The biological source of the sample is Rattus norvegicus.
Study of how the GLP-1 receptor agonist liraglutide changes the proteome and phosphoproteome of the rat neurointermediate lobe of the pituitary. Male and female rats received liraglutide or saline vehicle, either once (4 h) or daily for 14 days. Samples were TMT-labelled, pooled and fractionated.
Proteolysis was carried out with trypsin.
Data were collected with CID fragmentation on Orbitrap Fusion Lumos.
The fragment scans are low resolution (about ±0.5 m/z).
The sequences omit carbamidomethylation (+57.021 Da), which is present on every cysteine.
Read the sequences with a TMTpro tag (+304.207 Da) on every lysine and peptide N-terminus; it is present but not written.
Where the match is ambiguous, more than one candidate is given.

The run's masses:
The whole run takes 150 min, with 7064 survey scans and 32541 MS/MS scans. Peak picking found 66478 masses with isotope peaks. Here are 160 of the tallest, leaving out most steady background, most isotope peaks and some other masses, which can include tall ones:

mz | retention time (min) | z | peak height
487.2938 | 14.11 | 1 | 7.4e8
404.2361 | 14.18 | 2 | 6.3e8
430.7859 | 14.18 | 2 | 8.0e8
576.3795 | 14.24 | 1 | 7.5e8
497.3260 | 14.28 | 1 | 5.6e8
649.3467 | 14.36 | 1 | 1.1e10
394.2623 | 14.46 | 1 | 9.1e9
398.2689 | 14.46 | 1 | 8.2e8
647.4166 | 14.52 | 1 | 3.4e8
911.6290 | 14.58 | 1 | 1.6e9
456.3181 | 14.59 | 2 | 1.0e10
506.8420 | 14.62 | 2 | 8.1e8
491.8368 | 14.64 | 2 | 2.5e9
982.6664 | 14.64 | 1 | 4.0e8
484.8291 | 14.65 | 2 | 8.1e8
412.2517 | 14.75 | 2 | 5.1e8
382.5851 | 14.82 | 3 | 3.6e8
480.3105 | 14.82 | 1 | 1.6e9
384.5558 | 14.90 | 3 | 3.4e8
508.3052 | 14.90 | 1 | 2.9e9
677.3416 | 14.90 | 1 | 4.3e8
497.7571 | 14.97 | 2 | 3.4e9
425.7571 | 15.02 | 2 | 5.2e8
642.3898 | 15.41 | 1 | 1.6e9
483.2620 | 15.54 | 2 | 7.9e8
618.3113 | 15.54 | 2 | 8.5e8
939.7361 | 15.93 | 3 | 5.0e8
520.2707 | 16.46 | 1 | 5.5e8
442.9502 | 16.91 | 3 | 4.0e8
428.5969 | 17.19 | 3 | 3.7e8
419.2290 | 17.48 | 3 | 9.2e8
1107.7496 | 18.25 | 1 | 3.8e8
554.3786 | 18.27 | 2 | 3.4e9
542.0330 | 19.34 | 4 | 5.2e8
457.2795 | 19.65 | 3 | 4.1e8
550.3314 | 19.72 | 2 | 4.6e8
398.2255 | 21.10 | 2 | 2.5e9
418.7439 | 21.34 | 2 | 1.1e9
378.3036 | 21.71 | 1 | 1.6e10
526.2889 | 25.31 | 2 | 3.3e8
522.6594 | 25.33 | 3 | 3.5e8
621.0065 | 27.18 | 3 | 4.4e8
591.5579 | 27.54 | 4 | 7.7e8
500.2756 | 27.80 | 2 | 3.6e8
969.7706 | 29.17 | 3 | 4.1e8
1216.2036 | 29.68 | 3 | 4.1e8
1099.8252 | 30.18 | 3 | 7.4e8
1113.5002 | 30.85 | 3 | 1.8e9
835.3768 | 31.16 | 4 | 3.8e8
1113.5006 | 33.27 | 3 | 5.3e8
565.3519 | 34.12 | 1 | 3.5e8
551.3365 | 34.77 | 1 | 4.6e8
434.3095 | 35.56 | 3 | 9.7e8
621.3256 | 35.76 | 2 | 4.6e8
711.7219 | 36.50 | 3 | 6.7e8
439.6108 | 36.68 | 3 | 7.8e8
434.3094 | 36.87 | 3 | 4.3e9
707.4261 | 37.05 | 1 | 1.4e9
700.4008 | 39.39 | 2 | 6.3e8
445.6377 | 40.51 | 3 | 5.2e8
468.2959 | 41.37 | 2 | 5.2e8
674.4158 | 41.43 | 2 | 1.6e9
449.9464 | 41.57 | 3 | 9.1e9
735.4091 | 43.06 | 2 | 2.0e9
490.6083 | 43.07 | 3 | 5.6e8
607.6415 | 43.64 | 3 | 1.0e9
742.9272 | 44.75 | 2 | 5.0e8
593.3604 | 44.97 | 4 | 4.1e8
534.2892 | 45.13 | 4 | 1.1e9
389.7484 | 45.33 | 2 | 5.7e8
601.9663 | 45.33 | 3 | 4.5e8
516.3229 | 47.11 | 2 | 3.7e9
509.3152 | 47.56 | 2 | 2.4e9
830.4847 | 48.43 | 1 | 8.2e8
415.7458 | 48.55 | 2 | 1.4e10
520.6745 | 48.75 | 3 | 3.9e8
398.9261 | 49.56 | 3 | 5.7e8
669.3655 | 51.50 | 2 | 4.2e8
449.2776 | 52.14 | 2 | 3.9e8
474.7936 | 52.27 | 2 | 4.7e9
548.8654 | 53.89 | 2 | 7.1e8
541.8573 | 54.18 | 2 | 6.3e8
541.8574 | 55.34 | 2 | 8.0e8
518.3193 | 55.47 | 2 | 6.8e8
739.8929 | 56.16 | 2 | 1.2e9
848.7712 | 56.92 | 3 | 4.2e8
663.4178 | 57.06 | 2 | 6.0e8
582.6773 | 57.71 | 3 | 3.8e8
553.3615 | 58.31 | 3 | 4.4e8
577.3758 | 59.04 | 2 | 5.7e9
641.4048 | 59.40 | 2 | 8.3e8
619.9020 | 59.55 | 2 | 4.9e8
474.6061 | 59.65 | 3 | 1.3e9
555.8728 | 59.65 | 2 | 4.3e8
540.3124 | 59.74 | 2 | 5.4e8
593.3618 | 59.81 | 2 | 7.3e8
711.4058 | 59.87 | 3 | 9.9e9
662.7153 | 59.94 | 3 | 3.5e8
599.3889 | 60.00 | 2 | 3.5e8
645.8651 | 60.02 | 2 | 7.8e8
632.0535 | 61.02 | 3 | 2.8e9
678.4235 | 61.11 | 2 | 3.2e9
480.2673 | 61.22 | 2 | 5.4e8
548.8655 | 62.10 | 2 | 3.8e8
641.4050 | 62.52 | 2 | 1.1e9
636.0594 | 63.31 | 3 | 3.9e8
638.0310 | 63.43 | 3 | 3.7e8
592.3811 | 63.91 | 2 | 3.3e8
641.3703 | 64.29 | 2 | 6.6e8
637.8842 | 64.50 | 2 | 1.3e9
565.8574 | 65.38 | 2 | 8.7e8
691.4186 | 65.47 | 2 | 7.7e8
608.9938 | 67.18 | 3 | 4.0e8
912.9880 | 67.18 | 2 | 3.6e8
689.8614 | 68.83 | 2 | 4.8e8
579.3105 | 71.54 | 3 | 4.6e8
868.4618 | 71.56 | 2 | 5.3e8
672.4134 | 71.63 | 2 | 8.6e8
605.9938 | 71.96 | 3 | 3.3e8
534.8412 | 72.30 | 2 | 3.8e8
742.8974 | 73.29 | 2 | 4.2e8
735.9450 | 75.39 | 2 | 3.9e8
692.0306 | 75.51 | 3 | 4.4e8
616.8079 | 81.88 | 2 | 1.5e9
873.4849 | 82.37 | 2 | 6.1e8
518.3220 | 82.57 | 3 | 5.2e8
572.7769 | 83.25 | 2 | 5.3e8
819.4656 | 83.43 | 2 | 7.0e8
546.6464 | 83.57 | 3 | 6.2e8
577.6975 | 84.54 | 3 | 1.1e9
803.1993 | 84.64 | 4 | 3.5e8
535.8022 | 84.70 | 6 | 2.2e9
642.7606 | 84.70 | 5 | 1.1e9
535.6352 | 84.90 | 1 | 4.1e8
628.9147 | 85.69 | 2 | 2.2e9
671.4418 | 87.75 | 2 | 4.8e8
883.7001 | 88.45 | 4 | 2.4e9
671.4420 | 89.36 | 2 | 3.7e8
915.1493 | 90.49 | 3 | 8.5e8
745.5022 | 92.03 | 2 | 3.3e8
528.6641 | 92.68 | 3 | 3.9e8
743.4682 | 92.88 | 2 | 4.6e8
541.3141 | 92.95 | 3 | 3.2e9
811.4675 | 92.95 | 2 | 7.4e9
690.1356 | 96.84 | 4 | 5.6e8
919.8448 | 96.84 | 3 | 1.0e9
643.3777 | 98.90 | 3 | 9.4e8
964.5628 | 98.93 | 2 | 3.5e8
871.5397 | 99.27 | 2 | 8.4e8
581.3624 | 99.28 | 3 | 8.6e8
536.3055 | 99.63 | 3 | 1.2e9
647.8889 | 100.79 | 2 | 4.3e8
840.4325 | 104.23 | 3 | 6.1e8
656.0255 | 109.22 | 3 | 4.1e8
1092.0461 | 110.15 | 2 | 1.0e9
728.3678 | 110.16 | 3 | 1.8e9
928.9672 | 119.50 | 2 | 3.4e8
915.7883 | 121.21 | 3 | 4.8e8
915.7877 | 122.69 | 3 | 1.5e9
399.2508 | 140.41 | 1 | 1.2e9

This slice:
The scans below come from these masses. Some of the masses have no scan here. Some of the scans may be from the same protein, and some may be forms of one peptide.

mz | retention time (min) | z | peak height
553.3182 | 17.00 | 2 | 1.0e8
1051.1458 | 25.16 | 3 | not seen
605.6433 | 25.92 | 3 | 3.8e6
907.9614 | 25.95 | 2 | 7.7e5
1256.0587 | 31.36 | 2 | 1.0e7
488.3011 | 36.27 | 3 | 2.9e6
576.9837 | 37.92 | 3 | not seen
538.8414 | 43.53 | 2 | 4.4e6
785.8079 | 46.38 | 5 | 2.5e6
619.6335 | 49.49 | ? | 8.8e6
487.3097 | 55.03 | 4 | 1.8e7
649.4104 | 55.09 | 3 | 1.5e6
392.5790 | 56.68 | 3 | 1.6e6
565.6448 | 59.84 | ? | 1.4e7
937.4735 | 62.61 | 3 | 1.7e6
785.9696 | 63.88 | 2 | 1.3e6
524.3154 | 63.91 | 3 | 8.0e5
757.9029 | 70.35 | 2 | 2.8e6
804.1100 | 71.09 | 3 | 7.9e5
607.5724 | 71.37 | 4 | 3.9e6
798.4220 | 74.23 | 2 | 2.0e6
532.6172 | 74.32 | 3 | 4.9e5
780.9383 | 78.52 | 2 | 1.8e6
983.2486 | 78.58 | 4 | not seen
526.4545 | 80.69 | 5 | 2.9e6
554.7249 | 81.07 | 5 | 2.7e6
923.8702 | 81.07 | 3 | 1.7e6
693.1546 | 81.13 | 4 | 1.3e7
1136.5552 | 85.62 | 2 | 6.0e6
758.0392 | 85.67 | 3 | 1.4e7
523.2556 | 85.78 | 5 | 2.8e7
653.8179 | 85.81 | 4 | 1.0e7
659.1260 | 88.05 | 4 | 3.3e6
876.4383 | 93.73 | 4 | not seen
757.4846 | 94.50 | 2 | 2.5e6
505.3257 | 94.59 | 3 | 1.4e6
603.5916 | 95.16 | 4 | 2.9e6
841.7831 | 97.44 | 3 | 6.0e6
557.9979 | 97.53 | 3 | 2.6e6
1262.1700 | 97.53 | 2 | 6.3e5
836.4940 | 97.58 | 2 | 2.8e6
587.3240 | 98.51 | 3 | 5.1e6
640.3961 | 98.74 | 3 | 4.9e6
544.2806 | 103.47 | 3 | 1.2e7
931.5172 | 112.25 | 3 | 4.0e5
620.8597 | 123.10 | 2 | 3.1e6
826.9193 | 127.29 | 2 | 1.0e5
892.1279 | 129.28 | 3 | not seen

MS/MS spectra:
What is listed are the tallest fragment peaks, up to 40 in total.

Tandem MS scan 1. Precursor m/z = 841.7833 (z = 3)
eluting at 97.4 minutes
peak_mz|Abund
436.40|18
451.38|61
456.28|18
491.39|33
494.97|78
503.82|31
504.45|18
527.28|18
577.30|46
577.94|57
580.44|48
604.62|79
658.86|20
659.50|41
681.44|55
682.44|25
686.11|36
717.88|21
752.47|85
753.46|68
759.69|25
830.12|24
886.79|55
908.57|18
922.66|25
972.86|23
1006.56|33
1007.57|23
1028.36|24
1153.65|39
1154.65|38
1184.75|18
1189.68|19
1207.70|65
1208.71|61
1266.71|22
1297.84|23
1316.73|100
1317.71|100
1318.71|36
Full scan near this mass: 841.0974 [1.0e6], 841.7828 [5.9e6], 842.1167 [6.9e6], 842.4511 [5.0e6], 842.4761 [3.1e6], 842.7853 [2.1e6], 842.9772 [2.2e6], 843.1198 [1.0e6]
Interpreted peaks: y1 at 451.38, y2 at 580.44, y3 at 681.44, y4 at 752.47, y6 at 908.57, y9 at 1207.70, y9++ at 604.62, y10++ at 686.11, y11++ at 759.69, b2 at 491.39, b7 at 1006.56, b8 at 1153.65, b9 at 1316.73, b9++ at 658.86, b14++ at 886.79, b16++ at 972.86, y9-H2O at 1189.68, y3 M+1 at 682.44, b7 M+1 at 1007.57, y9 M+1 at 1208.71, b9 M+1 at 1317.71
Suggested sequence: SVPMSTVFYPSDGVATEK
Reliability: 99%
Lower-ranked matches: none close

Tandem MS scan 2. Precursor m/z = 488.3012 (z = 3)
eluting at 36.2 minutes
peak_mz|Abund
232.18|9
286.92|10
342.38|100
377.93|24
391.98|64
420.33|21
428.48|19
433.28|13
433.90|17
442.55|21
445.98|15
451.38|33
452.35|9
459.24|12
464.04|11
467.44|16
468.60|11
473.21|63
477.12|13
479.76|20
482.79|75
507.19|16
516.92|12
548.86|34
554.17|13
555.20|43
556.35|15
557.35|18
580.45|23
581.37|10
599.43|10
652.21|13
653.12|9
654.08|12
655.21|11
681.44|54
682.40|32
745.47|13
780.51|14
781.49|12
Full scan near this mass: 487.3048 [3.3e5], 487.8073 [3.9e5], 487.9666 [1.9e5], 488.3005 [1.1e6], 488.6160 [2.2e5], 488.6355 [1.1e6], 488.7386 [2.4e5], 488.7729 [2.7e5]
Interpreted peaks: y1 at 451.38, y2 at 580.45, y3 at 681.44, y4 at 780.51, b3++ at 342.38, b4++ at 391.98, b5++ at 442.55, b5-H2O++ or y1-H2O at 433.28, y1 M+1 at 452.35, y2 M+1 at 581.37
Suggested sequence: LHQVTEK
Reliability: 95%
Lower-ranked matches: none close

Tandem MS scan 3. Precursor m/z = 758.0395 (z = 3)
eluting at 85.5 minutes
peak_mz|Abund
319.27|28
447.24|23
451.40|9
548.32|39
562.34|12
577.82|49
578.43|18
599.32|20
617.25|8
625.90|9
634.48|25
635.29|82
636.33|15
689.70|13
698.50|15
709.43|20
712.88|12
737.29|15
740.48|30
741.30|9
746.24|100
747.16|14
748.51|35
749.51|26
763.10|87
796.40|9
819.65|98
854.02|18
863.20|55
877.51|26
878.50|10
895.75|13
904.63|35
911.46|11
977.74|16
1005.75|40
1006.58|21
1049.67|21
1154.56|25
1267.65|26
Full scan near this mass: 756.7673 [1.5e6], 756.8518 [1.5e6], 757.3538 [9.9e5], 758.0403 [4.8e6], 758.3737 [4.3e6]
Interpreted peaks: y3 at 319.27, y4 at 447.24, y5 at 548.32, y6 at 635.29, y7 at 748.51, y8 at 877.51, b2 at 562.34, b3 at 709.43, b4 at 796.40, b5 at 911.46, b7 at 1154.56, b7++ at 577.82, b8 at 1267.65, b8++ at 634.48, b9++ at 698.50, b10++ at 763.10, b11++ at 819.65, b12++ at 863.20, b14++ at 977.74, b16++ at 1049.67, y6-H2O at 617.25, b12-H2O++ at 854.02, b13-H2O++ at 904.63, b15++ or y9 at 1005.75, y6 M+1 at 636.33, y8 M+1 at 878.50
Suggested sequence: QEFSDNELQELSTQGSR
Reliability: 99%
Lower-ranked matches: none close

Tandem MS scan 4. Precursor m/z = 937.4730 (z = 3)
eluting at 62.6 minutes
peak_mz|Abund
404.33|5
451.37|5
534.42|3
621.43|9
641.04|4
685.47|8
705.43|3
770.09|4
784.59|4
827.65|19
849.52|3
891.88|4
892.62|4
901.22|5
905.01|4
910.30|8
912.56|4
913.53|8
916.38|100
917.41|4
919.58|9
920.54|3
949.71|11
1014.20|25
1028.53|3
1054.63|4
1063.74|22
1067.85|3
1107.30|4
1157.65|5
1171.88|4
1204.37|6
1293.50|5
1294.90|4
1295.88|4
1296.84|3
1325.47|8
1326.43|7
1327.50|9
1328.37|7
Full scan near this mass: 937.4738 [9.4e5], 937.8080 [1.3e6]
Interpreted peaks: y1 at 451.37, y3 at 685.47, y4 at 784.59, y5 at 913.53, y6 at 1028.53, y7 at 1157.65, y18++ at 1204.37, b1 at 404.33, b7 at 1054.63, b9++ at 641.04, b10++ at 705.43, b11++ at 770.09, b12++ at 827.65, b14++ at 949.71, b15++ at 1014.20, b16++ at 1063.74, b17++ at 1107.30
Suggested sequence: VPRPTAQPEEEDEDEVSM[Oxidation]K
Reliability: 99%
Lower-ranked matches: none close

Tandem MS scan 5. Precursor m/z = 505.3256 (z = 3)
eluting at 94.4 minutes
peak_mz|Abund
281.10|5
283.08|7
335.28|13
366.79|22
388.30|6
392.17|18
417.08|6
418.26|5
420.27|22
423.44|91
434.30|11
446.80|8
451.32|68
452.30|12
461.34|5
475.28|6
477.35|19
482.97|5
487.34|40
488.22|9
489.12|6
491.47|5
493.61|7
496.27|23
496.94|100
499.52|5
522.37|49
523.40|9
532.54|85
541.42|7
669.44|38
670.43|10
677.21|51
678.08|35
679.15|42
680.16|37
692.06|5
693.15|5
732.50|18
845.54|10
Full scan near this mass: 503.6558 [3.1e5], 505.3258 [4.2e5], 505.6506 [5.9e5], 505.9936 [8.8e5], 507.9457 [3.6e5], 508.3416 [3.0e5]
Interpreted peaks: y1 at 451.32, y2 at 522.37, y3 at 669.44, y3++ at 335.28, b1 at 392.17, b2 at 491.47, b4 at 732.50, b4++ at 366.79, b5 at 845.54, b5++ at 423.44, b6++ at 496.94, b7++ at 532.54, y1-NH3 at 434.30, y1 M+1 at 452.30, y2 M+1 at 523.40, y3 M+1 at 670.43
Suggested sequence: SVQLLFAK
Reliability: 99%
Lower-ranked matches: none close

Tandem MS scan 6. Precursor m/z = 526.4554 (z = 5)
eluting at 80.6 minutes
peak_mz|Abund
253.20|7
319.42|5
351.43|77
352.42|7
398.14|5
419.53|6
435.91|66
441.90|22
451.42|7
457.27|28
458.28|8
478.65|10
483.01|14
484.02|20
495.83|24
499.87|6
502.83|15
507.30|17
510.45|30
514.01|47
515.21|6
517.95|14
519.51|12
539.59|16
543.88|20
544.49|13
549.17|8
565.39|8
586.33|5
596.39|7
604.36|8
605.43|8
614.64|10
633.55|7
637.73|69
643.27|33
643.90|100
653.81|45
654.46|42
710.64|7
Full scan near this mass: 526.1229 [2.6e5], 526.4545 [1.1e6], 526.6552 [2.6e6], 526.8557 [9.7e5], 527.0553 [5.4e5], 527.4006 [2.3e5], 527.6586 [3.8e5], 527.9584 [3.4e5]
Interpreted peaks: y2 at 253.20, y4 at 457.27, y5 at 604.36, y6++ at 351.43, y10++ at 605.43, y11+++ at 441.90, y16+++ at 643.90, b5++ at 484.02, b8++ at 653.81, b11+++ at 565.39, b12+++ at 614.64, y5-H2O at 586.33, y4 M+1 at 458.28
Suggested sequence: FFTHEPQDIHHFSPM[Oxidation]GFPH
Reliability: 90%
Lower-ranked matches: FFTHEPQDIHHFSP[Oxidation]MGFPH - 5%
The doubt is over which residue is modified.

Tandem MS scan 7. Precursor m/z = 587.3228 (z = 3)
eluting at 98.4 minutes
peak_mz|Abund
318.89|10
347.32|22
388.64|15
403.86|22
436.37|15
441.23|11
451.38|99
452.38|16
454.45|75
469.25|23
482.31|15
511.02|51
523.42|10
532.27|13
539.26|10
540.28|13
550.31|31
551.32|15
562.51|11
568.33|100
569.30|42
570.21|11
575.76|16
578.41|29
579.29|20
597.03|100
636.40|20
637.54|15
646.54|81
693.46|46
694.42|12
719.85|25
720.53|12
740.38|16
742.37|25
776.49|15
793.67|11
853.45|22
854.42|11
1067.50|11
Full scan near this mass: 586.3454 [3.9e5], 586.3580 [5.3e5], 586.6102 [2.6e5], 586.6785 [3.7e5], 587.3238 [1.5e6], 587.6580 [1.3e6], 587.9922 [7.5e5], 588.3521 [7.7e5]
Interpreted peaks: none
Suggested sequence: not identified

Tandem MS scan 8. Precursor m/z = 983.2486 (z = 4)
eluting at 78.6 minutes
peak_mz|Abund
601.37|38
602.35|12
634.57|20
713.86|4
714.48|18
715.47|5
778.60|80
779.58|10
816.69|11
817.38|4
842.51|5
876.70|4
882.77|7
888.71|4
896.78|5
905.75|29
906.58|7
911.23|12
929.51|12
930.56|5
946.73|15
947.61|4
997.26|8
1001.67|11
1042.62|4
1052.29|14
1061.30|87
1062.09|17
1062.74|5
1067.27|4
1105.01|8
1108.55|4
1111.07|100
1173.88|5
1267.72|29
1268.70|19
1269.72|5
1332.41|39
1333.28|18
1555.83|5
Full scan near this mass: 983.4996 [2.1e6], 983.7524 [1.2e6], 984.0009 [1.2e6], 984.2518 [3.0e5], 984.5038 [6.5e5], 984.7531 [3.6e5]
Interpreted peaks: y5 at 601.37, y6 at 714.48, y7 at 842.51, y8 at 929.51, y9 at 1042.62, y11 at 1267.72, y11++ at 634.57, y16++ at 905.75, b7++ at 713.86, b8 at 1555.83, b8++ at 778.60, b11++ at 911.23, b12++ at 946.73, b13++ at 997.26, b14++ at 1061.30, b16++ at 1173.88, b19++ at 1332.41, b14-H2O++ at 1052.29, y5 M+1 at 602.35, y6 M+1 at 715.47, y8 M+1 at 930.56, y11 M+1 at 1268.70
Suggested sequence: KCEAEEAEPPAATQPQTSEPQLSQLPEAER
Reliability: 90%
Lower-ranked matches: none close

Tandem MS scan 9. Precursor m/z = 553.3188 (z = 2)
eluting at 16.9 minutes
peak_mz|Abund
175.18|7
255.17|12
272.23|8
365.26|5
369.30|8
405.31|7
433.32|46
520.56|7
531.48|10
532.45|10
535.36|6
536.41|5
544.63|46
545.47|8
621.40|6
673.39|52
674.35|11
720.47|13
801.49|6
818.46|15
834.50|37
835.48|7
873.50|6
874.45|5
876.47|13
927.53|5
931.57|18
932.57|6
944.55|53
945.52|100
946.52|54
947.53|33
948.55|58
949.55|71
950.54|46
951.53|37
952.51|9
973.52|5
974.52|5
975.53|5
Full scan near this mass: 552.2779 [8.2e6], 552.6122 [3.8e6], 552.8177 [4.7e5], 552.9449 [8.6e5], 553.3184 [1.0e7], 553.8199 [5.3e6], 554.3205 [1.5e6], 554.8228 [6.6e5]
Interpreted peaks: y1 at 175.18, y2 at 272.23, y6 at 673.39, b1 at 433.32, b3 at 621.40, b4 at 720.47, b5 at 834.50, b6 at 931.57, y2-NH3 at 255.17, y3-NH3 at 369.30, a1 at 405.31, p-H2O++ at 544.63, y6 M+1 at 674.35, b5 M+1 at 835.48, b6 M+1 at 932.57
Suggested sequence: QSTVNPR
Reliability: 99%
Lower-ranked matches: none close

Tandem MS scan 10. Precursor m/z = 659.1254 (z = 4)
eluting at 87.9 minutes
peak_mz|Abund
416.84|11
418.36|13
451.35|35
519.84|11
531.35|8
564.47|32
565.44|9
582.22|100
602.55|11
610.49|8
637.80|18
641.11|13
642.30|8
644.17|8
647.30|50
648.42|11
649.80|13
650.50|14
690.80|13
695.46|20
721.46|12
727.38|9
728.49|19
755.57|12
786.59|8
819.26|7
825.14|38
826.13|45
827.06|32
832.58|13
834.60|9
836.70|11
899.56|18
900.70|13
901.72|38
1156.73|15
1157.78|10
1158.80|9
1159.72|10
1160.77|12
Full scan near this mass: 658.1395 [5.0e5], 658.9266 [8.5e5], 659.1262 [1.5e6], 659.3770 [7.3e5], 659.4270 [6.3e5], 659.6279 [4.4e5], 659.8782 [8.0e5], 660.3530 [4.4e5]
Interpreted peaks: y1 at 451.35, y2 at 564.47, y3 at 695.46, y4 at 832.58, y4++ at 416.84, y7+++ at 519.84, y8++ at 836.70, b4 at 721.46, b5 at 834.60, b8++ at 755.57, b10++ at 901.72, b11+++ at 647.30, b12+++ at 690.80, b13+++ at 728.49, y2 M+1 at 565.44
Suggested sequence: DSTLLQDKYEHMLK
Reliability: 99%
Lower-ranked matches: none close

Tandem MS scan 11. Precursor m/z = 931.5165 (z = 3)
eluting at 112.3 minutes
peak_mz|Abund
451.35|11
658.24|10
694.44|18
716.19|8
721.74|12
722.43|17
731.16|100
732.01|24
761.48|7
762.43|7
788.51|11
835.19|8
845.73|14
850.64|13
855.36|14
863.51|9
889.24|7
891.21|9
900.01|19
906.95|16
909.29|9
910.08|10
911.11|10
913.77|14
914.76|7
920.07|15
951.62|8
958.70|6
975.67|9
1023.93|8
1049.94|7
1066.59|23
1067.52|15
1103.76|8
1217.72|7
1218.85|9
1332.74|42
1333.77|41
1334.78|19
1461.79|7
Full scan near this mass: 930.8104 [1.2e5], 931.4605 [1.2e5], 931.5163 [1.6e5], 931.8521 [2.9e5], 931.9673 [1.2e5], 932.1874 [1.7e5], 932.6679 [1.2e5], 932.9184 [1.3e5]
Interpreted peaks: y1 at 451.35, y3 at 694.44, y5 at 850.64, y6 at 951.62, y7 at 1066.59, y11++ at 731.16, y12++ at 788.51, y13++ at 845.73, y14++ at 909.29, b4 at 761.48, b6 at 975.67, b7 at 1103.76, b8 at 1217.72, b9 at 1332.74, b17++ at 1049.94, b6-NH3 at 958.70, y7 M+1 at 1067.52, b9 M+1 at 1333.77
Suggested sequence: VLMLTLQNDPPSLDTGVQDK
Reliability: 99%
Lower-ranked matches: none close

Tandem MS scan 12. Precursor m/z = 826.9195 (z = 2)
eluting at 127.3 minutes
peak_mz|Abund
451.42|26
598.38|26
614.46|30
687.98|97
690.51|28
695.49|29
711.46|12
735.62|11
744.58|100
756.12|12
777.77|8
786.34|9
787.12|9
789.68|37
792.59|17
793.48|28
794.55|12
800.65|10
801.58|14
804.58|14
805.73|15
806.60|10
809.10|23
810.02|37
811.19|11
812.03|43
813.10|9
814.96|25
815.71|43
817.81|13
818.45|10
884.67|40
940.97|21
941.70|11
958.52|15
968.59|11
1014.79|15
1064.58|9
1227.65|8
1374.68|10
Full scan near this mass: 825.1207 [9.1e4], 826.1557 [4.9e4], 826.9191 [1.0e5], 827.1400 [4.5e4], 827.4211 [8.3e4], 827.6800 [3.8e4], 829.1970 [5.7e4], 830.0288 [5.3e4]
Interpreted peaks: y6 at 804.58, y8 at 958.52, b3 at 695.49, b4 at 792.59, b7 at 1064.58, b8 at 1227.65, b9 at 1374.68
Suggested sequence: FNEPGSQYFIF
Reliability: 90%
Lower-ranked matches: none close

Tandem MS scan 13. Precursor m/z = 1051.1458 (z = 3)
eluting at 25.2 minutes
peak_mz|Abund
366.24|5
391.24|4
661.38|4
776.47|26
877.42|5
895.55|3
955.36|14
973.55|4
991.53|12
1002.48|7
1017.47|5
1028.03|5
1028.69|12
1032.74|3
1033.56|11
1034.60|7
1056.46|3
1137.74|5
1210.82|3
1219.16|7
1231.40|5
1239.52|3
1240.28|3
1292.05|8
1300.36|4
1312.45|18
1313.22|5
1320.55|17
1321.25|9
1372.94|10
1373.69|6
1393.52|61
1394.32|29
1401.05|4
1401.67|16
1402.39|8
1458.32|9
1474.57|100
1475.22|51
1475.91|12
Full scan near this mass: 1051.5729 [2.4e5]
Interpreted peaks: none
Suggested sequence: not identified

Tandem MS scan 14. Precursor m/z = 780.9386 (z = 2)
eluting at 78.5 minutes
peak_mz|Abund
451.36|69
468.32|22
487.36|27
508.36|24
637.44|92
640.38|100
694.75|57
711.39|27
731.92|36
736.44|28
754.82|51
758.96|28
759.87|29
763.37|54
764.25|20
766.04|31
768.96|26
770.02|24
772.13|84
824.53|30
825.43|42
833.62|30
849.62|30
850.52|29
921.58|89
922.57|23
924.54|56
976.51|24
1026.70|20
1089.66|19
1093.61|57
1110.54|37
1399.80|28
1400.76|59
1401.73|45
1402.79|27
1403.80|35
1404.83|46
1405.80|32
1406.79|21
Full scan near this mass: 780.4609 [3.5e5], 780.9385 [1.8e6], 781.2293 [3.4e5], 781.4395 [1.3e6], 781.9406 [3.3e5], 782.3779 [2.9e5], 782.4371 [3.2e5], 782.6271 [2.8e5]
Interpreted peaks: y1 at 451.36, y2 at 637.44, y3 at 736.44, y4 at 850.52, y5 at 921.58, y7 at 1093.61, b1 at 468.32, b3 at 640.38, b4 at 711.39, b5 at 825.43, b6 at 924.54, b7 at 1110.54, p-H2O++ at 772.13, y5 M+1 at 922.57
Suggested sequence: YGN[Deamidated]ANVWK
Reliability: 98%
Lower-ranked matches: none close

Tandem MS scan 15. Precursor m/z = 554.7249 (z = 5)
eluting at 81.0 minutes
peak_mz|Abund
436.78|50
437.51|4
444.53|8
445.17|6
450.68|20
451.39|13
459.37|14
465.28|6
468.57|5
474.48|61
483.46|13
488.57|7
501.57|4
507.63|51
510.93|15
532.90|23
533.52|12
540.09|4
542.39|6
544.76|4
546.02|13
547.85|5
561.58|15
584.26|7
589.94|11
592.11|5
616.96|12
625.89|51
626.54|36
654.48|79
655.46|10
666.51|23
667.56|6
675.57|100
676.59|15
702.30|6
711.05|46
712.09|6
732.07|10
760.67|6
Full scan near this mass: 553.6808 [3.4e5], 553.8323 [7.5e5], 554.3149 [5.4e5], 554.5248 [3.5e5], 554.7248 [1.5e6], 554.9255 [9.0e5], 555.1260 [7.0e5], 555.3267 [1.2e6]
Interpreted peaks: y1 at 451.39, y6++ at 510.93, y7++ at 561.58, y8++ at 625.89, y9++ at 675.57, y10++ at 732.07, b2 at 533.52, b3++ at 483.46, b4++ at 532.90, b5++ at 589.94, b6++ at 654.48, b7++ at 711.05, b8++ at 760.67
Suggested sequence: IDKVNEIVETNRPDSK
Reliability: 99%
Lower-ranked matches: none close

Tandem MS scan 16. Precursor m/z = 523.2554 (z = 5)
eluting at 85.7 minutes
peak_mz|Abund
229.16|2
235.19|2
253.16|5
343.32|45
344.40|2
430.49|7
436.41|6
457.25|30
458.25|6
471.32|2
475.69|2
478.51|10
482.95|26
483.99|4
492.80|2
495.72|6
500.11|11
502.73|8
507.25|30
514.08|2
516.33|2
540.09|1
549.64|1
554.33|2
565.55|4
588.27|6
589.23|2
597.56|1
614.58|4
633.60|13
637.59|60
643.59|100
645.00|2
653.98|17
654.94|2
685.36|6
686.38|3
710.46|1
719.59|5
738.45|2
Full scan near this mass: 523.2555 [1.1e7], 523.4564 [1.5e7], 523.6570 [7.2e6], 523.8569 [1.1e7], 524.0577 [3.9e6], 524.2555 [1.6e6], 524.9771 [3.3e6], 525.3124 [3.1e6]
Against scan 6, the neutral mass is about 16.00 Da lighter. Recurring here: scan 6's y2 and y4. Moved by the same mass, divided by the ion's charge: scan 6's y5 to 588.27, y6++ to 343.32.
Interpreted peaks: y2 at 253.16, y4 at 457.25, y5 at 588.27, y6 at 685.36, y6++ at 343.32, b13+++ at 643.59, y2-H2O at 235.19, y11++ or b8++ at 653.98, y4 M+1 at 458.25, y5 M+1 at 589.23, y6 M+1 at 686.38
Suggested sequence: FFTHEPQDIHHFSPMGFPH
Reliability: 99%
Lower-ranked matches: none close

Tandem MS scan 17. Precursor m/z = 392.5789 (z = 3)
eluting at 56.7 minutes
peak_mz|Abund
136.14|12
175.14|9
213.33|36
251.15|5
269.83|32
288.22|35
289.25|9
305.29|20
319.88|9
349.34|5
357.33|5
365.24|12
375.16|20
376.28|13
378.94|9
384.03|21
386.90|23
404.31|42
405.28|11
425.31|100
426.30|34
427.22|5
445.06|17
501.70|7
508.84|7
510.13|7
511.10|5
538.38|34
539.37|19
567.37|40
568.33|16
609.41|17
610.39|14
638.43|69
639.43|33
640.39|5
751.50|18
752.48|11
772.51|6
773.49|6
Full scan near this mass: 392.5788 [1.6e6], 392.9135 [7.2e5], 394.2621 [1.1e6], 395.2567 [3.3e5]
Interpreted peaks: y1 at 175.14, y2 at 288.22, y3 at 425.31, y3++ at 213.33, y4 at 538.38, y4++ at 269.83, y5 at 609.41, y5++ at 305.29, y6 at 772.51, b1 at 404.31, b2 at 567.37, b3 at 638.43, b3++ at 319.88, b4 at 751.50, b5++ at 445.06, immonium Y at 136.14, b1 M+1 at 405.28, y3 M+1 at 426.30, b2 M+1 at 568.33, b3 M+1 at 639.43, b4 M+1 at 752.48
Suggested sequence: VYALHLR
Reliability: 99%
Lower-ranked matches: none close

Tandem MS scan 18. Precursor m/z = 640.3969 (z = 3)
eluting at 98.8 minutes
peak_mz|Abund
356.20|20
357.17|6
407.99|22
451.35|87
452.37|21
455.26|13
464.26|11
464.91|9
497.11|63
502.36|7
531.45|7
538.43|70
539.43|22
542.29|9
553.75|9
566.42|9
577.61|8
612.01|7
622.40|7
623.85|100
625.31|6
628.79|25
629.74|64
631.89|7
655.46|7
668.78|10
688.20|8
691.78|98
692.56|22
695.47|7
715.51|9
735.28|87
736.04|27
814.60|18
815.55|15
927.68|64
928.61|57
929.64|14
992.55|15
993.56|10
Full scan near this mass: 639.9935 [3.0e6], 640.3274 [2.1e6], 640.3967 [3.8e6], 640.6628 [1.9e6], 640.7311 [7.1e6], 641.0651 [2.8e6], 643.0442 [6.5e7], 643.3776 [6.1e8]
Interpreted peaks: y1 at 451.35, y2 at 538.43, y6 at 992.55, y6++ at 497.11, y7++ at 553.75, b4 at 715.51, b5 at 814.60, b5++ at 407.99, b6 at 927.68, b6++ at 464.26, b8++ at 577.61, b10++ at 691.78, b11++ at 735.28, y1 M+1 at 452.37, y2 M+1 at 539.43, y6 M+1 at 993.56
Suggested sequence: PITVVLPEEVSK
Reliability: 80%
Lower-ranked matches: none close

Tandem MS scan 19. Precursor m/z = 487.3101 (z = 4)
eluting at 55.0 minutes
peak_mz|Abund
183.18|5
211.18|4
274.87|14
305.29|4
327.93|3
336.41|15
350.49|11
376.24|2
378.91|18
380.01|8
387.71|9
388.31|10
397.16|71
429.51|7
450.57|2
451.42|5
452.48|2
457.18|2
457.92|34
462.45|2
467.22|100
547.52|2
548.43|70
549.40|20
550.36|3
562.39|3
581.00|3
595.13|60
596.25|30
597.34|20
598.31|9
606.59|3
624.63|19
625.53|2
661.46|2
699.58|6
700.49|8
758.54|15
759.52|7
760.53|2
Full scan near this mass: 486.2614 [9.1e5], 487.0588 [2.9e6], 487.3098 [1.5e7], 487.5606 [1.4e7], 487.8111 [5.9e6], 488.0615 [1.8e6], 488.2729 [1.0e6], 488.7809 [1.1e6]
Interpreted peaks: y1 at 451.42, y2 at 548.43, y2++ at 274.87, y3 at 661.46, y4 at 758.54, y6++ at 624.63, b1 at 376.24, b2 at 562.39, b3 at 699.58, b3++ at 350.49, b4++ at 378.91, b5++ at 595.13, b5+++ at 397.16, b7+++ at 467.22, y1 M+1 at 452.48, y2 M+1 at 549.40, y4 M+1 at 759.52
Suggested sequence: AWHGKPLPK
Reliability: 99%
Lower-ranked matches: none close

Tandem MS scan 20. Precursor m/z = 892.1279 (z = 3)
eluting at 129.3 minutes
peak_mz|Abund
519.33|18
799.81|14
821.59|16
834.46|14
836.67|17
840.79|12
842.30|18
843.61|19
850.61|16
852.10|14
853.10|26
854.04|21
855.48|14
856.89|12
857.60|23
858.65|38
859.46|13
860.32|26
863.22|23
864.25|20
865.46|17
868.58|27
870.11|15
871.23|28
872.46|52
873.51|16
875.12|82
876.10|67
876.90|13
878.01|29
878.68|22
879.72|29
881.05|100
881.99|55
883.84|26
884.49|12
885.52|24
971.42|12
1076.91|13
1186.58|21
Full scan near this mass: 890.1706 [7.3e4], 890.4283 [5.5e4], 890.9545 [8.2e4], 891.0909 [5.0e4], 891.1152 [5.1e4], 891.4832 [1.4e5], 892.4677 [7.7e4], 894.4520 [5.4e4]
Interpreted peaks: none
Suggested sequence: not identified

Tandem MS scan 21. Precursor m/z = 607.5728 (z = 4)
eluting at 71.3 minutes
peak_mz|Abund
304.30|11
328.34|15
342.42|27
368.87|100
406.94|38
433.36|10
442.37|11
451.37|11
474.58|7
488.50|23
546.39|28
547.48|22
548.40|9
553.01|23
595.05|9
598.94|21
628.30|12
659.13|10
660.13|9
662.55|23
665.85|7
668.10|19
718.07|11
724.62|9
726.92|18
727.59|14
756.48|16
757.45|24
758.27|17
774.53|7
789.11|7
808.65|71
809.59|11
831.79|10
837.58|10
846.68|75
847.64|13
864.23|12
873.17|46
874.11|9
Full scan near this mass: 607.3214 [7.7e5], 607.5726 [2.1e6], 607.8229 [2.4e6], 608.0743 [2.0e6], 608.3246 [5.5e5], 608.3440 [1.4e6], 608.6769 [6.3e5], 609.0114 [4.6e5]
Interpreted peaks: y1 at 451.37, y2++ at 304.30, y3++ at 368.87, y8++ at 662.55, y9++ at 726.92, y10++ at 808.65, y11++ at 873.17, y12+++ at 628.30, y13+++ at 665.85, b2 at 546.39, b3++ at 342.42, b4++ at 406.94, b5++ at 488.50, b6++ at 553.01, b8++ at 668.10, b9++ at 724.62, b10++ at 789.11, b11++ at 846.68, b11-H2O++ at 837.58, b1 or y1-H2O at 433.36
Suggested sequence: QLHEYETELEDERK
Reliability: 99%
Lower-ranked matches: none close

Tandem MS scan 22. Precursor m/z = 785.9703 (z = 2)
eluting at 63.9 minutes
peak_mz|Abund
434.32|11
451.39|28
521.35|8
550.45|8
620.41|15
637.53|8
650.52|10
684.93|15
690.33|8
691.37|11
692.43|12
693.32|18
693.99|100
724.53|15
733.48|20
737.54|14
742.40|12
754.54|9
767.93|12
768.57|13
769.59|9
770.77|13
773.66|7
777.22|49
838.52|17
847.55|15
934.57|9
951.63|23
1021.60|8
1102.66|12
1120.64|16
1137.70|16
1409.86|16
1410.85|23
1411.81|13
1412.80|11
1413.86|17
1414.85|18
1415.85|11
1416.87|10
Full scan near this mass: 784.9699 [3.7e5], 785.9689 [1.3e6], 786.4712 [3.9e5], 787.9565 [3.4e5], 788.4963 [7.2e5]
Interpreted peaks: y1 at 451.39, y2 at 550.45, y3 at 637.53, y4 at 724.53, y5 at 838.52, y6 at 951.63, y8 at 1137.70, b1 at 434.32, b2 at 521.35, b3 at 620.41, b4 at 733.48, b5 at 847.55, b6 at 934.57, b7 at 1021.60, b8 at 1120.64, b8-H2O at 1102.66, p-H2O++ at 777.22
Suggested sequence: ESVLNSSVK
Reliability: 99%
Lower-ranked matches: none close

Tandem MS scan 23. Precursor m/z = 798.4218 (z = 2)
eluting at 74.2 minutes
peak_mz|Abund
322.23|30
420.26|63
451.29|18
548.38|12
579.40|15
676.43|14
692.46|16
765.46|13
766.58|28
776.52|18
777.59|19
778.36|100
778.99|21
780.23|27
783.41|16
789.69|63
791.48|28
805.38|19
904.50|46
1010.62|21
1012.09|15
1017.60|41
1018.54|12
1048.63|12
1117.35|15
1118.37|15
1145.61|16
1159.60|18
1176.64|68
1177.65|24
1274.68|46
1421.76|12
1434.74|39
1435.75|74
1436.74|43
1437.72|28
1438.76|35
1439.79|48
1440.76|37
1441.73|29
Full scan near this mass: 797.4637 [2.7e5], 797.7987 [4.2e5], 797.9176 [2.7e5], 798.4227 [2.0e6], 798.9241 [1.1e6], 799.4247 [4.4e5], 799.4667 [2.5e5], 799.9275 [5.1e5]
Interpreted peaks: y2 at 322.23, y3 at 451.29, y4 at 579.40, y5 at 692.46, y6 at 791.48, y8 at 1048.63, y9 at 1176.64, b1 at 420.26, b2 at 548.38, b3 at 676.43, b4 at 805.38, b5 at 904.50, b6 at 1017.60, b7 at 1145.61, b8 at 1274.68, b9 at 1421.76, y9-NH3 at 1159.60, a4 at 777.59, p-H2O++ at 789.69, b6 M+1 at 1018.54, y9 M+1 at 1177.65
Suggested sequence: DQQEVIQEFR
Reliability: 99%
Lower-ranked matches: none close

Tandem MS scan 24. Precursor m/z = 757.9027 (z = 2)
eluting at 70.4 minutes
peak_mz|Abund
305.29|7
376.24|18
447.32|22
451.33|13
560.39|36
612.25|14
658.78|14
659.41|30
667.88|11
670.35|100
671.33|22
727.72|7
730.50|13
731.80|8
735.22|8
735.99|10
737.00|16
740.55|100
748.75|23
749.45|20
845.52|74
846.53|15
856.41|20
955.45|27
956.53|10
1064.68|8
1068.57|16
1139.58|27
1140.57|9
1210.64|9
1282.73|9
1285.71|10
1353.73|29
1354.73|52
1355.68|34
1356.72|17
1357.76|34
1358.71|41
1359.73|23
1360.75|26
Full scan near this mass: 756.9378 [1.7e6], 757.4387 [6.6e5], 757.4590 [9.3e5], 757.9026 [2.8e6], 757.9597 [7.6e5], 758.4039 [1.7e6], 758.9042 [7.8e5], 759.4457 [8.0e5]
Interpreted peaks: y5 at 670.35, y7 at 856.41, y8 at 955.45, y9 at 1068.57, y10 at 1139.58, b1 at 376.24, b2 at 447.32, b3 at 560.39, b4 at 659.41, b5 at 730.50, b6 at 845.52, y2-NH3 at 305.29, a8 at 1064.68, p-H2O++ at 748.75, y5 M+1 at 671.33, b6 M+1 at 846.53, y8 M+1 at 956.53, y10 M+1 at 1140.57
Suggested sequence: AAIVADCSTFR
Reliability: 99%
Lower-ranked matches: none close

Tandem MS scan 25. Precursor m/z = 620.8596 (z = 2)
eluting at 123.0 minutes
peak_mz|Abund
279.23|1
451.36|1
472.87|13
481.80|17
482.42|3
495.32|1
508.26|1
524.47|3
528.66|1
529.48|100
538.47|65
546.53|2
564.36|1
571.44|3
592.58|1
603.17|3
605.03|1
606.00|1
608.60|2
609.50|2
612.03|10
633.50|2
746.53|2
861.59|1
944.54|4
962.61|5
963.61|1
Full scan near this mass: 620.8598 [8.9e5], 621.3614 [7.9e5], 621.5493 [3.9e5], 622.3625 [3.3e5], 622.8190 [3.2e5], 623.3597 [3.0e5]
Interpreted peaks: y2 at 279.23, b4 at 633.50, b5 at 746.53, b6 at 861.59, b7 at 962.61, b7-H2O at 944.54, p-H2O++ at 612.03, b7 M+1 at 963.61
Suggested sequence: ASGIIDTLF
Reliability: 90%
Lower-ranked matches: none close

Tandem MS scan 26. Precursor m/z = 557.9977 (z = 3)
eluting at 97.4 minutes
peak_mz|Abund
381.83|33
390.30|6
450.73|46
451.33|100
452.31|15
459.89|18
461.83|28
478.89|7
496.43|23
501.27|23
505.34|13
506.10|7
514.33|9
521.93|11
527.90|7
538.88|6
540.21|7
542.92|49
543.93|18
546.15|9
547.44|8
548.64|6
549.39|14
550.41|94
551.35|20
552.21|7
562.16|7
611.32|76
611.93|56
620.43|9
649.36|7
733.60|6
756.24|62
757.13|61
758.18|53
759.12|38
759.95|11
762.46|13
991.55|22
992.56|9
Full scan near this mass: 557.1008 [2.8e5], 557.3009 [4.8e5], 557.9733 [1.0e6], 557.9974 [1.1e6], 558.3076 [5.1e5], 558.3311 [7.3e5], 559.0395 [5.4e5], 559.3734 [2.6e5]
Interpreted peaks: y1 at 451.33, y2 at 550.41, b3 at 649.36, b4 at 762.46, b4++ at 381.83, b5++ at 461.83, b6++ at 505.34, b8++ at 611.32, b6-H2O at 991.55, b6-H2O++ at 496.43, y1 M+1 at 452.31, y2 M+1 at 551.35, b6-H2O M+1 at 992.56
Suggested sequence: ACLLCSLVK
Reliability: 99%
Lower-ranked matches: none close

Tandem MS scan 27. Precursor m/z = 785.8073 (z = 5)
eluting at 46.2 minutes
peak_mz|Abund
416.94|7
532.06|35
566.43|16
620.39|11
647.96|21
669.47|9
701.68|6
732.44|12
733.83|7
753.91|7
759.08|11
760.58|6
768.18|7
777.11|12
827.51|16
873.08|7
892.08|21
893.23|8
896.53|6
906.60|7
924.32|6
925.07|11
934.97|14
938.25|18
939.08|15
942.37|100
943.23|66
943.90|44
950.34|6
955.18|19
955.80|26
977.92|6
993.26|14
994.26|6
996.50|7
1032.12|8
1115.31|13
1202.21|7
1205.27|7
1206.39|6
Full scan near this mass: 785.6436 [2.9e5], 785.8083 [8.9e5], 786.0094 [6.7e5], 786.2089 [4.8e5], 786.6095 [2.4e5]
Interpreted peaks: y5++ at 416.94, y7++ at 532.06, y11++ at 906.60, y16+++ at 873.08, y17+++ at 892.08, y18+++ at 934.97, y19+++ at 977.92, b3 at 620.39, b14++ at 993.26, b16++ at 1115.31, b19+++ at 955.18, b21+++ at 1032.12
Suggested sequence: AEDEGSTEEGGKADEDKSDTEGKPAR
Reliability: 90%
Lower-ranked matches: none close

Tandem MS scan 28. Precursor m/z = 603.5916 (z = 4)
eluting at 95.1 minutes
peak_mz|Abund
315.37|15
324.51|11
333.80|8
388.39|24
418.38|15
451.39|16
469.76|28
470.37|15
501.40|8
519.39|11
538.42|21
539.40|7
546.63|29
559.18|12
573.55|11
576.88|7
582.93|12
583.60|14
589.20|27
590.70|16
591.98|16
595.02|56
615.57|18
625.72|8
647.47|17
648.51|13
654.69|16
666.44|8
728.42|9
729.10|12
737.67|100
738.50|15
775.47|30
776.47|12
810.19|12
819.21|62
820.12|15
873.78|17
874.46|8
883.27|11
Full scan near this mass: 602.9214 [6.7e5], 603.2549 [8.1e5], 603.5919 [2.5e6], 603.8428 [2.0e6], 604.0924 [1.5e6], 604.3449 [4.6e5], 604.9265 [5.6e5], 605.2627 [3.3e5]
Interpreted peaks: y1 at 451.39, y2 at 538.42, y3 at 666.44, y3++ at 333.80, y7++ at 559.18, y8++ at 615.57, y10++ at 737.67, y11++ at 819.21, y12++ at 883.27, b1 at 418.38, b2 at 519.39, b3 at 647.47, b4 at 775.47, b7++ at 591.98, b12++ at 873.78, b2-H2O at 501.40, y2 M+1 at 539.40, b4 M+1 at 776.47
Suggested sequence: LTQQYN[Deamidated]ELLHSLQSK
Reliability: 90%
Lower-ranked matches: none close

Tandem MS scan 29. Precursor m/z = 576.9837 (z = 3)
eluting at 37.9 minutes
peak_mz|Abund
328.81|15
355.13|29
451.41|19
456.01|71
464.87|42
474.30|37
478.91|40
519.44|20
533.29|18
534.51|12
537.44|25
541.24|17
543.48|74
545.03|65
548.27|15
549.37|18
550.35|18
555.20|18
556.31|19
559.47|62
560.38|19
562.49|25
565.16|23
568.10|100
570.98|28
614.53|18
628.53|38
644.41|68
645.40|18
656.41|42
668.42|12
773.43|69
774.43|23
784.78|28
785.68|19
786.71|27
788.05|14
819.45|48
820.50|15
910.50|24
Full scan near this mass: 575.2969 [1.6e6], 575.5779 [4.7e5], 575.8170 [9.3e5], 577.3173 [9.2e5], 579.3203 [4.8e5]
Interpreted peaks: y4 at 474.30, y6 at 644.41, y7 at 773.43, y8 at 910.50, y8++ at 456.01, y9++ at 537.44, b2 at 519.44, b3++ at 328.81, b4 at 819.45, b5++ at 478.91, b6++ at 543.48, b8++ or a3 at 628.53, b3 or y11++ at 656.41, p-H2O+++ at 570.98, y6 M+1 at 645.40, y7 M+1 at 774.43, b4 M+1 at 820.50
Suggested sequence: LTHYHEGLPTTR
Reliability: 99%
Lower-ranked matches: none close

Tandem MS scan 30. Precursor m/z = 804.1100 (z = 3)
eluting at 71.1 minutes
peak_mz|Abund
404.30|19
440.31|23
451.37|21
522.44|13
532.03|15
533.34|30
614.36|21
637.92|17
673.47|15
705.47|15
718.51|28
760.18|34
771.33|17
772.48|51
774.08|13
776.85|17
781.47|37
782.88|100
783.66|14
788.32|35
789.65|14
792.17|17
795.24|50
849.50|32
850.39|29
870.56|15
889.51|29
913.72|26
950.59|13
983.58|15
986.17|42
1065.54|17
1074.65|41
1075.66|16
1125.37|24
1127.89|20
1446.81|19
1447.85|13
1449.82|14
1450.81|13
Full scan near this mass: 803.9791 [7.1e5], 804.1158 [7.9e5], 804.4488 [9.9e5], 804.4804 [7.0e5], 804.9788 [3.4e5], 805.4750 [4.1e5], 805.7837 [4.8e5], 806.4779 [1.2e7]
Interpreted peaks: y4 at 440.31, y8 at 849.50, y10 at 1065.54, y10++ at 533.34, b6 at 771.33, b7 at 870.56, b8 at 983.58, b12++ at 673.47, b14++ at 781.47, b17++ at 950.59, b18++ at 986.17, y14-H2O++ at 705.47, b14-H2O++ at 772.48
Suggested sequence: GAPSPGVLGPHASEPQLAPPAR
Reliability: 90%
Lower-ranked matches: none close

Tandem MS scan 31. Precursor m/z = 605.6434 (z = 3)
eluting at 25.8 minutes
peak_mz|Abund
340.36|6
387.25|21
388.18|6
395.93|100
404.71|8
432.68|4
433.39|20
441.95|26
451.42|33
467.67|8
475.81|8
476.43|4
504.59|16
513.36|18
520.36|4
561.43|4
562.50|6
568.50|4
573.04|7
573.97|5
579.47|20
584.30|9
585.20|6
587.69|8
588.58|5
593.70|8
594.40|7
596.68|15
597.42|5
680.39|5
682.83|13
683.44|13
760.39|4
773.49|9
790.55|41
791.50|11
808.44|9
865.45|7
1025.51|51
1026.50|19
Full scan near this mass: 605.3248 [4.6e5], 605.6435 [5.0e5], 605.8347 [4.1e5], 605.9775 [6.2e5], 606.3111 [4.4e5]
Interpreted peaks: y1 at 451.42, y2 at 579.47, y4 at 790.55, y5++ at 475.81, y7++ at 568.50, b3 at 520.36, b4 at 680.39, b5 at 808.44, b5++ at 404.71, b6 at 865.45, b7 at 1025.51, b7++ at 513.36, b10++ at 682.83, y2-H2O at 561.43, y4-NH3 at 773.49, b5-H2O++ or y4++ at 395.93, y6++ or b7-H2O++ at 504.59, y4 M+1 at 791.50, b7 M+1 at 1026.50
Suggested sequence: GASCQGCPNQK
Reliability: 99%
Lower-ranked matches: none close

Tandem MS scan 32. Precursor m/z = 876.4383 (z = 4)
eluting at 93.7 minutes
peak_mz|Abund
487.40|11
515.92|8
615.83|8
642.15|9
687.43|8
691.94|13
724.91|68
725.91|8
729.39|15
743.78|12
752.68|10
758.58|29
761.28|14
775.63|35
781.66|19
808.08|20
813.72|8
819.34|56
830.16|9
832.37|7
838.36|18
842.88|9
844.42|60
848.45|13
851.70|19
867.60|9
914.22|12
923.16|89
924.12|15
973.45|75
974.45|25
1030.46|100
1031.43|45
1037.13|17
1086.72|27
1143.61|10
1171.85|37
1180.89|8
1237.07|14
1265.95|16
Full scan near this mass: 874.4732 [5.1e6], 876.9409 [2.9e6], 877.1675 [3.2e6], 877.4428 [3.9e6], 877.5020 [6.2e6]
Interpreted peaks: y6 at 761.28, y8 at 973.45, y8++ at 487.40, y9 at 1030.46, y9++ at 515.92, y10 at 1143.61, y11++ at 615.83, y14++ at 781.66, y15++ at 830.16, b10++ at 687.43, b11++ at 743.78, b12++ at 808.08, b14++ at 923.16, b16++ at 1037.13, b17++ at 1086.72, b19++ at 1180.89, b20++ at 1237.07, b21++ at 1265.95, b14-H2O++ at 914.22, b19-H2O++ at 1171.85, y8 M+1 at 974.45, y9 M+1 at 1031.43
Suggested sequence: RPGDTAVQEDLQETPMVTSLGPDTQDLER
Reliability: 90%
Lower-ranked matches: none close

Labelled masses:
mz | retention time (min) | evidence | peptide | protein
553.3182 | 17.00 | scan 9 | QSTVNPR | Elp2
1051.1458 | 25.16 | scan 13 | not assigned | -
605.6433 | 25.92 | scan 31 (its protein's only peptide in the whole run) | GASCQGCPNQK | Nubp1 (rests on one peptide)
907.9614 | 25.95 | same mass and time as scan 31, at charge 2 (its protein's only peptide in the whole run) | GASCQGCPNQK | Nubp1 (rests on one peptide)
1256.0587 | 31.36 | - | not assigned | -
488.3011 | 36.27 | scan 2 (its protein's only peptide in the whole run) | LHQVTEK | Abcg3l2 (rests on one peptide)
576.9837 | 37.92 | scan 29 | LTHYHEGLPTTR | Plod3
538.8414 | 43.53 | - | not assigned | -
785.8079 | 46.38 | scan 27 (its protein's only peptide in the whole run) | AEDEGSTEEGGKADEDKSDTEGKPAR | Tceal5 (rests on one peptide)
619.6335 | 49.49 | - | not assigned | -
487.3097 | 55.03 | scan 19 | AWHGKPLPK | Tkt
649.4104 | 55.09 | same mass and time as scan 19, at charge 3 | AWHGKPLPK | Tkt
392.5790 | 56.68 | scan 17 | VYALHLR | Dhx58
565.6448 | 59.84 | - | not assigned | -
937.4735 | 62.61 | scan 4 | VPRPTAQPEEEDEDEVSM[Oxidation]K | Fkbp15
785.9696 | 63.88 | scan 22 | ESVLNSSVK | Clip2
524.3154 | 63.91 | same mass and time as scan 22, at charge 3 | ESVLNSSVK | Clip2
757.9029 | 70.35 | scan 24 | AAIVADCSTFR | Eif4g3
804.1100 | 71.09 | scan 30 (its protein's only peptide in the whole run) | GAPSPGVLGPHASEPQLAPPAR | Pak4 (rests on one peptide)
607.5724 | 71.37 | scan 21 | QLHEYETELEDERK | Myh11
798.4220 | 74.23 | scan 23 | DQQEVIQEFR | Dhx58
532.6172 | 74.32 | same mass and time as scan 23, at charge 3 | DQQEVIQEFR | Dhx58
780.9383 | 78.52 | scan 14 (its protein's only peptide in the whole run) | YGN[Deamidated]ANVWK | Ppp2ca (or a close relative) (rests on one peptide)
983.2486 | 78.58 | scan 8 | KCEAEEAEPPAATQPQTSEPQLSQLPEAER | Acin1
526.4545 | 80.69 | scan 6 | FFTHEPQDIHHFSPM[Oxidation]GFPH (site uncertain) | Clu
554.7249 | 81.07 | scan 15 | IDKVNEIVETNRPDSK | Psmd6
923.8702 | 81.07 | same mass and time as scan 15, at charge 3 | IDKVNEIVETNRPDSK | Psmd6
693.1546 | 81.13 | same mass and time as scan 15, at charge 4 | IDKVNEIVETNRPDSK | Psmd6
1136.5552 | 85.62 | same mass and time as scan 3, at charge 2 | QEFSDNELQELSTQGSR | Clu
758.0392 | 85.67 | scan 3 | QEFSDNELQELSTQGSR | Clu
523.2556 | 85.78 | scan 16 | FFTHEPQDIHHFSPMGFPH | Clu
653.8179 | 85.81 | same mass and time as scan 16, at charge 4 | FFTHEPQDIHHFSPMGFPH | Clu
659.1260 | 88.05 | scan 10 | DSTLLQDKYEHMLK | Clip2
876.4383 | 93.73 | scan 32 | RPGDTAVQEDLQETPMVTSLGPDTQDLER | Pbxip1
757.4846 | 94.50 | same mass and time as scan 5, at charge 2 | SVQLLFAK | Vps13c
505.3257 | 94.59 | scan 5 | SVQLLFAK | Vps13c
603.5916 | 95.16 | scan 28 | LTQQYN[Deamidated]ELLHSLQSK | Clu
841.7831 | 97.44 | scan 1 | SVPMSTVFYPSDGVATEK | Tkt
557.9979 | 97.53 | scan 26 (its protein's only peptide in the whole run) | ACLLCSLVK | Supt4h1 (rests on one peptide)
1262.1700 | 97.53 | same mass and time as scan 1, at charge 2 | SVPMSTVFYPSDGVATEK | Tkt
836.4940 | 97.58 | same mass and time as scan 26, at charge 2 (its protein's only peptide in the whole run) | ACLLCSLVK | Supt4h1 (rests on one peptide)
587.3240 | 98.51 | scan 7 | not assigned | -
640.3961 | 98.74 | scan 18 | PITVVLPEEVSK (uncertain) | Clu, if the peptide is right
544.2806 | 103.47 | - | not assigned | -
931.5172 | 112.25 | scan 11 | VLMLTLQNDPPSLDTGVQDK | Oxsr1
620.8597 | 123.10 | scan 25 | ASGIIDTLF | Clu
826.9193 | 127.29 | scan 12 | FNEPGSQYFIF | Smarca2
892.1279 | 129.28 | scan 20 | not assigned | -

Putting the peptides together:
- Scans 1 and 19: 2 peptides of Transketolase (Tkt, P50137). These scans cover residues 256-264 and 439-456 of its 623 residues.
- Scans 3, 6, 16, 25 and 28: 4 peptides of Clusterin (Clu, P05371). These scans cover residues 23-39, 182-190, 194-212 and 336-350 of its 447 residues. Scan 18 may belong here too.
- Scans 10 and 22: 2 peptides of CAP-Gly domain-containing linker protein 2 (Clip2, O55156). These scans cover residues 190-198 and 560-573 of its 1046 residues.
- Scans 17 and 23: 2 peptides of RNA helicase (Dhx58, D3ZD46). These scans cover residues 279-285 and 419-428 of its 678 residues.